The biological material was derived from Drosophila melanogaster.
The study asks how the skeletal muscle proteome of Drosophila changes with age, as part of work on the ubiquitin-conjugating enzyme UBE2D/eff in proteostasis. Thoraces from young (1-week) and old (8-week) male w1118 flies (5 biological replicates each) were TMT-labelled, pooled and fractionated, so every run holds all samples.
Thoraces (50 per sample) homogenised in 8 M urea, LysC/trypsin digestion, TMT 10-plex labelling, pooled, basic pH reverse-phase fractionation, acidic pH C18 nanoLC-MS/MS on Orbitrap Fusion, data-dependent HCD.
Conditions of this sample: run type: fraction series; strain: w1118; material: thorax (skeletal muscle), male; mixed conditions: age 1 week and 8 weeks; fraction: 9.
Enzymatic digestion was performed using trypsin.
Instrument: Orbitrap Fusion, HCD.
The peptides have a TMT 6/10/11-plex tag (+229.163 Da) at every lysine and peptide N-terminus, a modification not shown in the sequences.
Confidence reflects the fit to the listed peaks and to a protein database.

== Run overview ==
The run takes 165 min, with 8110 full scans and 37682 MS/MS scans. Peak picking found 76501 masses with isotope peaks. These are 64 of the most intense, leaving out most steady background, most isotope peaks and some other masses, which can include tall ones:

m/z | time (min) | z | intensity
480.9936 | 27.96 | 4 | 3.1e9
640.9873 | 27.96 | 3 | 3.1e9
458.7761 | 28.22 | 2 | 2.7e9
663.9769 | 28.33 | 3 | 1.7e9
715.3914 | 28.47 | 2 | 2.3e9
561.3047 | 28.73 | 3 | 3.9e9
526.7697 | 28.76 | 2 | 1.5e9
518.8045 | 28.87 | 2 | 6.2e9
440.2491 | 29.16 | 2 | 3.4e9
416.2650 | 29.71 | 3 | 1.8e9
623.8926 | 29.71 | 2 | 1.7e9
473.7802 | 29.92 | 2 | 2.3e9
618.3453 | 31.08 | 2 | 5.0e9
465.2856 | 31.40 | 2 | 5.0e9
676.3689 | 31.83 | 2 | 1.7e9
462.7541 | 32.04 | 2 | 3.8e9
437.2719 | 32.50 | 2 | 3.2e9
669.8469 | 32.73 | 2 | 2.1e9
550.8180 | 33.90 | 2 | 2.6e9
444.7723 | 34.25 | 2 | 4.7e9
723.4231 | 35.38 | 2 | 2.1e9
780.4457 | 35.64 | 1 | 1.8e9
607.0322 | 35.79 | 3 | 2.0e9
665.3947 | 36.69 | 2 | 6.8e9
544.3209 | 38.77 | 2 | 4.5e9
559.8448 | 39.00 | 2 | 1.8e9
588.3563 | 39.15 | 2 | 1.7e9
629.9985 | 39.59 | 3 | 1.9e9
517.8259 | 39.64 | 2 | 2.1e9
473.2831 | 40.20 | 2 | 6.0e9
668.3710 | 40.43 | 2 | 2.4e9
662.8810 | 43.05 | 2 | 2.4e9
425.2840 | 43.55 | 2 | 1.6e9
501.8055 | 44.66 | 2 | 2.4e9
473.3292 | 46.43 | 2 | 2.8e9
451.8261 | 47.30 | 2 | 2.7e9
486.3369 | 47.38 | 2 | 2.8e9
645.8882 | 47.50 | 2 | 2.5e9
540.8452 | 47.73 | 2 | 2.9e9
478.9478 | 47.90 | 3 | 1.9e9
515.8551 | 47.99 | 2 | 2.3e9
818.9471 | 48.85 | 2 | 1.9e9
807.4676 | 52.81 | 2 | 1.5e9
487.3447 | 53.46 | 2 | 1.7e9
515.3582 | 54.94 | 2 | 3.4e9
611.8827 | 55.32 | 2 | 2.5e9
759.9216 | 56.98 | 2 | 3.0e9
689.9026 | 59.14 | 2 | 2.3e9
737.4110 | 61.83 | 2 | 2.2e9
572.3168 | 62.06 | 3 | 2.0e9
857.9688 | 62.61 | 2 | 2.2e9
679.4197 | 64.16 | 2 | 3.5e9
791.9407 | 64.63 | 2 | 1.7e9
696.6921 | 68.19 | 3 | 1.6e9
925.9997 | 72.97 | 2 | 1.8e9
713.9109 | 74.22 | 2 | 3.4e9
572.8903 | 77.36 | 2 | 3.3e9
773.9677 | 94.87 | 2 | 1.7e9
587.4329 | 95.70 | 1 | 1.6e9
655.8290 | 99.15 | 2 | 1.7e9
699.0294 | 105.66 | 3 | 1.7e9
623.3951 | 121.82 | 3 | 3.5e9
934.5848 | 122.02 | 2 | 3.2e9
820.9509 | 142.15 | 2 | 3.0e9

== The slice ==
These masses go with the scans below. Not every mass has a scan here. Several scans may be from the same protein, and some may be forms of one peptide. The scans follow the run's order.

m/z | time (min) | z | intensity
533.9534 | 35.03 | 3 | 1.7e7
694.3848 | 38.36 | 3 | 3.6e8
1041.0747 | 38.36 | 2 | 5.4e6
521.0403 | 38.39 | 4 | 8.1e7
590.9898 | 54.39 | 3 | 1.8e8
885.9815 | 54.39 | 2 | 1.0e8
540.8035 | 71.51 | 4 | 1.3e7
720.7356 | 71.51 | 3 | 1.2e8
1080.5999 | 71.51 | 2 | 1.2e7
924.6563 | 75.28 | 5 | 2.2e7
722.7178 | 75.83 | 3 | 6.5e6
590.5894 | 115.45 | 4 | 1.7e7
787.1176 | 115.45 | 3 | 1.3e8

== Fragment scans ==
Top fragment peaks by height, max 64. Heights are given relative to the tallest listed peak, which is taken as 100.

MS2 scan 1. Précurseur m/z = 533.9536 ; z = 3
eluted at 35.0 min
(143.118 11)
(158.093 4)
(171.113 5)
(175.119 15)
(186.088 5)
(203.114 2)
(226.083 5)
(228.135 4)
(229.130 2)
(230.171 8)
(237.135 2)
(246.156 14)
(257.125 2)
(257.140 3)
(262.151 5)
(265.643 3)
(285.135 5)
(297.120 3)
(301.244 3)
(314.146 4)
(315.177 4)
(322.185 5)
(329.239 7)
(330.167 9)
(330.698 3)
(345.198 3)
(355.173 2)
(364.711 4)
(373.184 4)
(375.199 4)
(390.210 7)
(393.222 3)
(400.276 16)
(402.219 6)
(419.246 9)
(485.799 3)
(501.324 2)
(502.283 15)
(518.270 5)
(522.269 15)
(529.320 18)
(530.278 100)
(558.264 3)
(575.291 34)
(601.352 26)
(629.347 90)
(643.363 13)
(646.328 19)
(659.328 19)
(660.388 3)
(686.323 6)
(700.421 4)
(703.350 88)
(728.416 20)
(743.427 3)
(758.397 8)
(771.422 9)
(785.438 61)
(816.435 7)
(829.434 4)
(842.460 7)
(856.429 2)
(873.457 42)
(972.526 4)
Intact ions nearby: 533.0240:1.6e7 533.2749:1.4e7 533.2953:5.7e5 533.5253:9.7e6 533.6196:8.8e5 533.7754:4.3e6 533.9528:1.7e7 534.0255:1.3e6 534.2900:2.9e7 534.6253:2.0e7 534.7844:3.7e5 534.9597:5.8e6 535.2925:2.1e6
Fragment matches: 175.119 = y1 +R, 246.156 = y2 +A, 375.199 = y3 +E, 522.269 = y4 +F, 659.328 = y5 +H, 330.167 = y5^2, 758.397 = y6 +V, 829.434 = y7 +A, 329.239 = b1 +V, 400.276 = b2 +A, 529.320 = b3 +E, 643.363 = b4 +N, 771.422 = b5 +Q, 842.460 = b6 +A, 158.093 = y1-NH3, 229.130 = y2-NH3, 301.244 = a1, 501.324 = a3, 743.427 = a5, 314.146 = internal-NQA, 230.171 = tag ion
Leading candidate: VAENQAVHFEAR (99%)
From: Titin (sls, Q9I7U4)
Apparently also in the isolation window: DGQVVGIGAGQQSR (3+, m/z 534.29): 262.151 = y2, 390.210 = y3, 402.219 = b2, 518.270 = y4, 530.278 = b3, 575.291 = y5, 629.347 = b4, 646.328 = y6, 703.350 = y7, 728.416 = b5, 785.438 = b6, 816.435 = y8, 873.457 = y9, 972.526 = y10

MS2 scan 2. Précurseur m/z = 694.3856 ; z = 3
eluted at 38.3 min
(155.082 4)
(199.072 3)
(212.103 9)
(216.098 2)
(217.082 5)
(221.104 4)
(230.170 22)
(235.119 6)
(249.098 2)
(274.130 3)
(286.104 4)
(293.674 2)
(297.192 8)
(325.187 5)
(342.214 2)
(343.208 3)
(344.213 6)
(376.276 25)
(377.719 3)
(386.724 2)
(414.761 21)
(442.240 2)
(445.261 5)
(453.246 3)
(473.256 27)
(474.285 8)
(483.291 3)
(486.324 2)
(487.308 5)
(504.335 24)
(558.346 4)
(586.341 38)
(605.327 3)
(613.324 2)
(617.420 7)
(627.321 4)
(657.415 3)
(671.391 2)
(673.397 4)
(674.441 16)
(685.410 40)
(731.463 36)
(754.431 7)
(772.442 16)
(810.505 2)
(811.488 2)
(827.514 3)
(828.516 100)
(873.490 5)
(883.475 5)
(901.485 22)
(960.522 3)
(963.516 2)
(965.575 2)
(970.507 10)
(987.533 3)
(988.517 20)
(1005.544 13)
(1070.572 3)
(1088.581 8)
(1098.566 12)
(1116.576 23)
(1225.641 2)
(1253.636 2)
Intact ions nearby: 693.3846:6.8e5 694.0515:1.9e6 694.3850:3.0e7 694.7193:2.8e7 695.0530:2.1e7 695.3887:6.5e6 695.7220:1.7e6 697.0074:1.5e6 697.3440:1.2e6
Fragment matches: 376.276 = y1 +K, 504.335 = y2 +Q, 617.420 = y3 +L, 674.441 = y4 +G, 731.463 = y5 +G, 828.516 = y6 +P, 414.761 = y6^2, 965.575 = y7 +H, 483.291 = y7^2, 344.213 = b1 +N, 473.256 = b2 +E, 586.341 = b3 +I, 685.410 = b4 +V, 772.442 = b5 +S, 901.485 = b6 +E, 988.517 = b7 +S, 1116.576 = b8 +Q, 1253.636 = b9 +H, 627.321 = b9^2, 486.324 = y2-H2O, 487.308 = y2-NH3, 657.415 = y4-NH3, 811.488 = y6-NH3, 754.431 = b5-H2O, 883.475 = b6-H2O, 970.507 = b7-H2O, 1098.566 = b8-H2O, 445.261 = a2, 558.346 = a3, 873.490 = a6, 960.522 = a7, 1088.581 = a8, 1225.641 = a9, 155.082 = internal-PG, 199.072 = internal-SE-H2O, 212.103 = internal-PGG, 216.098 = internal-SQ, 217.082 = internal-SE, 235.119 = internal-HP, 325.187 = internal-PGGL, 453.246 = internal-PGGLQ, 230.170 = tag ion
Leading candidate: NEIVSESQHPGGLQK (99%)
From: Titin (sls, Q9I7U4)

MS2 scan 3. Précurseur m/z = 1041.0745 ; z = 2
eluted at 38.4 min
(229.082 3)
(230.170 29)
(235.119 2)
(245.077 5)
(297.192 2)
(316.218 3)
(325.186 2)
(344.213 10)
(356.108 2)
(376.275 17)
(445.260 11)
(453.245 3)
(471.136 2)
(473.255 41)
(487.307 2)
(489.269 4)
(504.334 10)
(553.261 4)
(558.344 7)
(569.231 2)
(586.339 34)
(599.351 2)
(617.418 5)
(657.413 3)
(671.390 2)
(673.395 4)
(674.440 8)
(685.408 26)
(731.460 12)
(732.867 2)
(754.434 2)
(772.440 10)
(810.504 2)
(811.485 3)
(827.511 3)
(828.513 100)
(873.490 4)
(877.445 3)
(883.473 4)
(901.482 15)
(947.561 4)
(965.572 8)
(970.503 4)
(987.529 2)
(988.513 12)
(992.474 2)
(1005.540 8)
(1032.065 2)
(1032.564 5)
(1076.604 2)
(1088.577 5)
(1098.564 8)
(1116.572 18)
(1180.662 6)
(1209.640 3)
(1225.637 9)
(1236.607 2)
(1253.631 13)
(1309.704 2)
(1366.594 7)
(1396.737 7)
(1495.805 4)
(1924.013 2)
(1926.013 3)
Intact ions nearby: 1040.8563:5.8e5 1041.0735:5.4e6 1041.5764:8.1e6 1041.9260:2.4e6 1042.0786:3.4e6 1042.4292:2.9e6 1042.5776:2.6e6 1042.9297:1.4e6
The same neutral mass as scan 2, at another charge and at about the same time. The peaks in common include scan 2's b9, y1, y2, y3, y4, y5, y6 and y7.
Fragment matches: 376.275 = y1 +K, 504.334 = y2 +Q, 617.418 = y3 +L, 674.440 = y4 +G, 731.460 = y5 +G, 828.513 = y6 +P, 965.572 = y7 +H, 1180.662 = y9 +SQ, 1309.704 = y10 +E, 1396.737 = y11 +S, 1495.805 = y12 +V, 344.213 = b1 +N, 473.255 = b2 +E, 586.339 = b3 +I, 685.408 = b4 +V, 772.440 = b5 +S, 901.482 = b6 +E, 988.513 = b7 +S, 1116.572 = b8 +Q, 1253.631 = b9 +H, 732.867 = b12^2 +PGG, 487.307 = y2-NH3, 657.413 = y4-NH3, 811.485 = y6-NH3, 1076.604 = y8-NH3, 754.434 = b5-H2O, 883.473 = b6-H2O, 970.503 = b7-H2O, 1098.564 = b8-H2O, 1236.607 = b9-NH3, 316.218 = a1, 445.260 = a2, 558.344 = a3, 873.490 = a6, 1088.577 = a8, 1225.637 = a9, 1032.065 = parent-H2O^2, 1032.564 = parent-NH3^2, 235.119 = internal-HP, 325.186 = internal-PGGL, 453.245 = internal-PGGLQ, 230.170 = tag ion
Leading candidate: NEIVSESQHPGGLQK (99%)
From: Titin (sls, Q9I7U4)

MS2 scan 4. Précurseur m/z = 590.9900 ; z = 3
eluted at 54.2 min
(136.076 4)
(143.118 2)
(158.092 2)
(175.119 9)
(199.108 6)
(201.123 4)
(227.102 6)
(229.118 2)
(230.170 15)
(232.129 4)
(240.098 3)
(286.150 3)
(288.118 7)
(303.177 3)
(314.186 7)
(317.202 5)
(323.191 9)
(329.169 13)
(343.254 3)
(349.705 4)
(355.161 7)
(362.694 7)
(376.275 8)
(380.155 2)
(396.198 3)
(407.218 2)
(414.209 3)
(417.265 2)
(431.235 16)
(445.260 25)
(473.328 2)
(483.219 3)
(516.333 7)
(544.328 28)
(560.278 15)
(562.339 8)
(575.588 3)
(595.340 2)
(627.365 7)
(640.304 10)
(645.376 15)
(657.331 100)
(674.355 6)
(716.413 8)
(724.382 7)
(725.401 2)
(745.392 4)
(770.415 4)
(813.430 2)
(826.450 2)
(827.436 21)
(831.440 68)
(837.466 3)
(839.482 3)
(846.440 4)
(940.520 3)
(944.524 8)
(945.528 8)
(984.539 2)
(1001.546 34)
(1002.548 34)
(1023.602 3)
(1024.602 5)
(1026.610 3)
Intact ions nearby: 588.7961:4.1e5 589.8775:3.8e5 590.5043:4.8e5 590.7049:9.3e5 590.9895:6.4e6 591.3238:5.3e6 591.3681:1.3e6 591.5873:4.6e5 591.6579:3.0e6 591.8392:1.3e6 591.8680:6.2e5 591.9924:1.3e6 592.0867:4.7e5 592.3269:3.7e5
Fragment matches: 175.119 = y1 +R, 303.177 = y2 +Q, 431.235 = y3 +Q, 560.278 = y4 +E, 657.331 = y5 +P, 329.169 = y5^2, 770.415 = y6 +I, 827.436 = y7 +G, 940.520 = y8 +L, 317.202 = b1 +S, 445.260 = b2 +Q, 544.328 = b3 +V, 645.376 = b4 +T, 716.413 = b5 +A, 831.440 = b6 +D, 944.524 = b7 +L, 1001.546 = b8 +G, 158.092 = y1-NH3, 286.150 = y2-NH3, 414.209 = y3-NH3, 640.304 = y5-NH3, 627.365 = b4-H2O, 813.430 = b6-H2O, 417.265 = a2, 516.333 = a3, 199.108 = internal-PE-CO, 201.123 = internal-VT, 227.102 = internal-PE, 229.118 = internal-DL, 288.118 = internal-TAD, 355.161 = internal-PEQ, 483.219 = internal-PEQQ, 230.170 = tag ion, 945.528 = b7 13C, 1002.548 = b8 13C
Leading candidate: SQVTADLGIPEQQR (99%)
From: Titin (sls, Q9I7U4)

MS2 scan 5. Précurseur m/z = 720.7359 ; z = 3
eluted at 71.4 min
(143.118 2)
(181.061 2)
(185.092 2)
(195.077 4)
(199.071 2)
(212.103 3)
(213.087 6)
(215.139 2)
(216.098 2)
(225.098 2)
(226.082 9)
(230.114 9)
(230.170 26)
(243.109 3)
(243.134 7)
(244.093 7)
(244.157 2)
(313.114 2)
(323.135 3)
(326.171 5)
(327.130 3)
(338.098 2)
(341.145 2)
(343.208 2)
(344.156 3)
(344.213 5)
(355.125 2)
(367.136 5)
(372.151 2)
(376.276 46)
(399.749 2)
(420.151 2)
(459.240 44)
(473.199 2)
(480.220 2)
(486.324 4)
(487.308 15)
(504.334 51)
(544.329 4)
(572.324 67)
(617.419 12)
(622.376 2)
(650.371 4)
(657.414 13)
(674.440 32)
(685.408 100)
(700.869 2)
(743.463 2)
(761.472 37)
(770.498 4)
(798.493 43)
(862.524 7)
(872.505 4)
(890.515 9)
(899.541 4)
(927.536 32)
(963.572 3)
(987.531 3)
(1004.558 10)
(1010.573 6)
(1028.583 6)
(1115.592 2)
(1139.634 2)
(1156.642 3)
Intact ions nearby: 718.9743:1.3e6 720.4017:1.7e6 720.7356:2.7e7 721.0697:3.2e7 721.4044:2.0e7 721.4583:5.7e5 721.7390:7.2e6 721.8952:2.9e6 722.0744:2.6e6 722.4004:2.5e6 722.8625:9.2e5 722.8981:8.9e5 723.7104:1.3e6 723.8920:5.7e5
Fragment matches: 376.276 = y1 +K, 504.334 = y2 +Q, 617.419 = y3 +L, 674.440 = y4 +G, 761.472 = y5 +S, 890.515 = y6 +E, 1004.558 = y7 +N, 344.213 = b1 +N, 459.240 = b2 +D, 572.324 = b3 +L, 685.408 = b4 +I, 798.493 = b5 +L, 927.536 = b6 +E, 1028.583 = b7 +T, 1156.642 = b8 +Q, 486.324 = y2-H2O, 487.308 = y2-NH3, 244.157 = y2-NH3^2, 657.414 = y4-NH3, 743.463 = y5-H2O, 872.505 = y6-H2O, 987.531 = y7-NH3, 1115.592 = y8-NH3, 1010.573 = b7-H2O, 544.329 = a3, 770.498 = a5, 899.541 = a6, 212.103 = internal-TQ-H2O, 215.139 = internal-LE-CO, 216.098 = internal-NE-CO, 226.082 = internal-NE-H2O, 230.114 = internal-TQ, 243.109 = internal-QN, 243.134 = internal-LE, 244.093 = internal-NE, 344.156 = internal-TQN, 372.151 = internal-QNE, 473.199 = internal-ETQN, 230.170 = tag ion
Leading candidate: NDLILETQNESGLQK (99%)
From: Titin (sls, Q9I7U4)

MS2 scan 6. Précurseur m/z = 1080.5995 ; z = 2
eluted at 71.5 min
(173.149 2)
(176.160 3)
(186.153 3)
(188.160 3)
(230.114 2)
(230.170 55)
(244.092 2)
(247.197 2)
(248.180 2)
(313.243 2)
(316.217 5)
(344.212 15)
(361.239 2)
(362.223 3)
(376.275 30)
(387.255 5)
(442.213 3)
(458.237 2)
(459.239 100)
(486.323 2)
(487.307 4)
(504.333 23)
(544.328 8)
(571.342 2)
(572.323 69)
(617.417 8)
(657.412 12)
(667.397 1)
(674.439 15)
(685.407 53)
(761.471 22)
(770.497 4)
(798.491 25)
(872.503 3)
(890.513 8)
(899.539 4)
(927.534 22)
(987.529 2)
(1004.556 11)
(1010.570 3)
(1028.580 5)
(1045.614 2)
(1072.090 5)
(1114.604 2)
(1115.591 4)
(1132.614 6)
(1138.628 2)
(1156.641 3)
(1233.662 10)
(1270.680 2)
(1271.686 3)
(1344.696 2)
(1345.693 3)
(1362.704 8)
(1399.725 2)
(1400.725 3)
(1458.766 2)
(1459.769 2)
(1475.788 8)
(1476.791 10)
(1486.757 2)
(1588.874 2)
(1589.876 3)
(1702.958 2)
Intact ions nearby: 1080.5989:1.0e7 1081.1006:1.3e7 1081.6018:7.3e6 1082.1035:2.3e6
Same neutral mass as scan 5, at another charge and at about the same time. Recurring here: scan 5's b8, y1, y2, y3, y4, y5, y6 and y7.
Fragment matches: 376.275 = y1 +K, 504.333 = y2 +Q, 617.417 = y3 +L, 674.439 = y4 +G, 761.471 = y5 +S, 890.513 = y6 +E, 1004.556 = y7 +N, 1132.614 = y8 +Q, 1233.662 = y9 +T, 1362.704 = y10 +E, 1475.788 = y11 +L, 1588.874 = y12 +I, 344.212 = b1 +N, 459.239 = b2 +D, 572.323 = b3 +L, 685.407 = b4 +I, 798.491 = b5 +L, 927.534 = b6 +E, 1028.580 = b7 +T, 1156.641 = b8 +Q, 1270.680 = b9 +N, 1399.725 = b10 +E, 1486.757 = b11 +S, 486.323 = y2-H2O, 487.307 = y2-NH3, 657.412 = y4-NH3, 872.503 = y6-H2O, 987.529 = y7-NH3, 1114.604 = y8-H2O, 1115.591 = y8-NH3, 1344.696 = y10-H2O, 1458.766 = y11-NH3, 442.213 = b2-NH3, 667.397 = b4-H2O, 1010.570 = b7-H2O, 1138.628 = b8-H2O, 316.217 = a1, 544.328 = a3, 770.497 = a5, 899.539 = a6, 1072.090 = parent-NH3^2, 230.114 = internal-TQ, 244.092 = internal-NE, 230.170 = tag ion, 1271.686 = b9 13C, 1345.693 = y10-H2O 13C, 1400.725 = b10 13C, 1459.769 = y11-NH3 13C, 1476.791 = y11 13C, 1589.876 = y12 13C
Leading candidate: NDLILETQNESGLQK (99%)
From: Titin (sls, Q9I7U4)

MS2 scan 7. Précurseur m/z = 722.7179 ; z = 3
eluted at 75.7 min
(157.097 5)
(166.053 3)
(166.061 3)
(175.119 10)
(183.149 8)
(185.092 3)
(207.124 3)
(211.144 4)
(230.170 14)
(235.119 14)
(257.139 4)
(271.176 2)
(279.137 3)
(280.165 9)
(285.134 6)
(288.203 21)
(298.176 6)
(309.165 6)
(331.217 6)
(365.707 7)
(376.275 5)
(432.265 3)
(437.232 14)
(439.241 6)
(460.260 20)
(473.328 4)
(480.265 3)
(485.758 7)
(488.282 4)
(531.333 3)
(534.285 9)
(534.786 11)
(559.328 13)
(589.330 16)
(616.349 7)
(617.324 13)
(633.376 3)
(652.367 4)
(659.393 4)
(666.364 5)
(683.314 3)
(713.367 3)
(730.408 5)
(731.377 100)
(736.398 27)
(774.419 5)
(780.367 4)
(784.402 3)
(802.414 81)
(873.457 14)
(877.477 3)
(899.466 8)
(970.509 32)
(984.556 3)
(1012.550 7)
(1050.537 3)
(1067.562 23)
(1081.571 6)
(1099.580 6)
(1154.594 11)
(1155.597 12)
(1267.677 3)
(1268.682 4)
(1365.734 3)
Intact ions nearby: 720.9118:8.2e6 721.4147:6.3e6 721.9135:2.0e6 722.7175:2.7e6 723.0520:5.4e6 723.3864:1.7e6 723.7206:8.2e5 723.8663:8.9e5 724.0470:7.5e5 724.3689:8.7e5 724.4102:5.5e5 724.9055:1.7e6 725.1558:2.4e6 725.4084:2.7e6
Fragment matches: 175.119 = y1 +R, 288.203 = y2 +L, 488.282 = y4 +AE, 589.330 = y5 +T, 736.398 = y6 +F, 873.457 = y7 +H, 437.232 = y7^2, 970.509 = y8 +P, 485.758 = y8^2, 1067.562 = y9 +P, 534.285 = y9^2, 1154.594 = y10 +S, 1267.677 = y11 +I, 331.217 = b1 +T, 460.260 = b2 +E, 559.328 = b3 +V, 616.349 = b4 +G, 731.377 = b5 +D, 802.414 = b6 +A, 899.466 = b7 +P, 1012.550 = b8 +I, 1099.580 = b9 +S, 271.176 = y2-NH3, 1050.537 = y9-NH3, 713.367 = b5-H2O, 784.402 = b6-H2O, 1081.571 = b9-H2O, 432.265 = a2, 531.333 = a3, 774.419 = a6, 984.556 = a8, 157.097 = internal-VG, 183.149 = internal-PI-CO, 185.092 = internal-SP, 207.124 = internal-PH-CO, 211.144 = internal-PI, 235.119 = internal-PH, 257.139 = internal-HF-CO, 280.165 = internal-PIS-H2O, 285.134 = internal-HF, 298.176 = internal-PIS, 683.314 = internal-PHFTAE, 230.170 = tag ion, 534.786 = y9^2 13C, 1155.597 = y10 13C, 1268.682 = y11 13C
Leading candidate: TEVGDAPISPPHFTAELR (99%)
From: Titin (sls, Q9I7U4)

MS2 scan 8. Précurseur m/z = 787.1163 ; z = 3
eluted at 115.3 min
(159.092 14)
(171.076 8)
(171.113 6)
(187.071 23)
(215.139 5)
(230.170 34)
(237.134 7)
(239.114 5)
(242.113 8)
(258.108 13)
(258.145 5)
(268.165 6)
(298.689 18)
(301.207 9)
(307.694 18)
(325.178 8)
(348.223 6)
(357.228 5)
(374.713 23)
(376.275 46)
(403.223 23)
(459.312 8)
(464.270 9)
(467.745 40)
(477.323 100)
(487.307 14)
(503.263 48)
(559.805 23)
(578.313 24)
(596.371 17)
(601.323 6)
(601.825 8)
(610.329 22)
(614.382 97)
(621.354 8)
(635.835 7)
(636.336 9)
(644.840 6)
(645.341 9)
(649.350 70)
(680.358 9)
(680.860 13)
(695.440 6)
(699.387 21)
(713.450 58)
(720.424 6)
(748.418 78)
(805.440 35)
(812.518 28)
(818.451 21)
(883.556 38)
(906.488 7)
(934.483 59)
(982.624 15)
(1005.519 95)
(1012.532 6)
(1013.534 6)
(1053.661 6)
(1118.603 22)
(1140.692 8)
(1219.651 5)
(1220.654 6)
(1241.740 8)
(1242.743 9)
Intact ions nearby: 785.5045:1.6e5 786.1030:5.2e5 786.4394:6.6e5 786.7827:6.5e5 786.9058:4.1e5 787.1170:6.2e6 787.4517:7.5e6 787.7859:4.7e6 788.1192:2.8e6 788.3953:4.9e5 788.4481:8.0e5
Fragment matches: 376.275 = y1 +K, 477.323 = y2 +T, 614.382 = y3 +H, 307.694 = y3^2, 713.450 = y4 +V, 357.228 = y4^2, 812.518 = y5 +V, 883.556 = y6 +A, 982.624 = y7 +V, 1053.661 = y8 +A, 1140.692 = y9 +S, 1241.740 = y10 +T, 301.207 = b1 +A, 464.270 = b2 +Y, 578.313 = b3 +N, 649.350 = b4 +A, 748.418 = b5 +V, 805.440 = b6 +G, 934.483 = b7 +E, 1005.519 = b8 +A, 1118.603 = b9 +I, 1219.651 = b10 +T, 459.312 = y2-H2O, 596.371 = y3-H2O, 298.689 = y3-H2O^2, 695.440 = y4-H2O, 348.223 = y4-H2O^2, 621.354 = a4, 720.424 = a5, 906.488 = a7, 171.113 = internal-AV, 187.071 = internal-GE, 215.139 = internal-IT, 237.134 = internal-VH, 239.114 = internal-HT, 258.108 = internal-GEA, 258.145 = internal-SAV, 230.170 = tag ion, 1220.654 = b10 13C, 1242.743 = y10 13C
Leading candidate: AYNAVGEAITSAVAVVHTK (99%)
From: Titin (sls, Q9I7U4)

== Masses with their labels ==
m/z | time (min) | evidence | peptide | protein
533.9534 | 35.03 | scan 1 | VAENQAVHFEAR | sls
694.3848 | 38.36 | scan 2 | NEIVSESQHPGGLQK | sls
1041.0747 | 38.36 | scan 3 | NEIVSESQHPGGLQK | sls
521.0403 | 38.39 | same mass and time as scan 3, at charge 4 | NEIVSESQHPGGLQK | sls
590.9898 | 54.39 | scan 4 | SQVTADLGIPEQQR | sls
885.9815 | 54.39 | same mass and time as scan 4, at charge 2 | SQVTADLGIPEQQR | sls
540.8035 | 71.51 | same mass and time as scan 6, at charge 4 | NDLILETQNESGLQK | sls
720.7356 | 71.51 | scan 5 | NDLILETQNESGLQK | sls
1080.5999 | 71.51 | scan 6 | NDLILETQNESGLQK | sls
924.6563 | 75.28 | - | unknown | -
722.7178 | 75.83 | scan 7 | TEVGDAPISPPHFTAELR | sls
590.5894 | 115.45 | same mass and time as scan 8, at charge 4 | AYNAVGEAITSAVAVVHTK | sls
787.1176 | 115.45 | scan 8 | AYNAVGEAITSAVAVVHTK | sls

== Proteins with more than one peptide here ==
- Scans 1, 2, 3, 4, 5, 6, 7 and 8: 6 peptides of Titin (sls, Q9I7U4). These scans cover residues 847-860, 986-1000, 1386-1400, 1634-1652, 1702-1713 and 2212-2229 of its 18141 residues.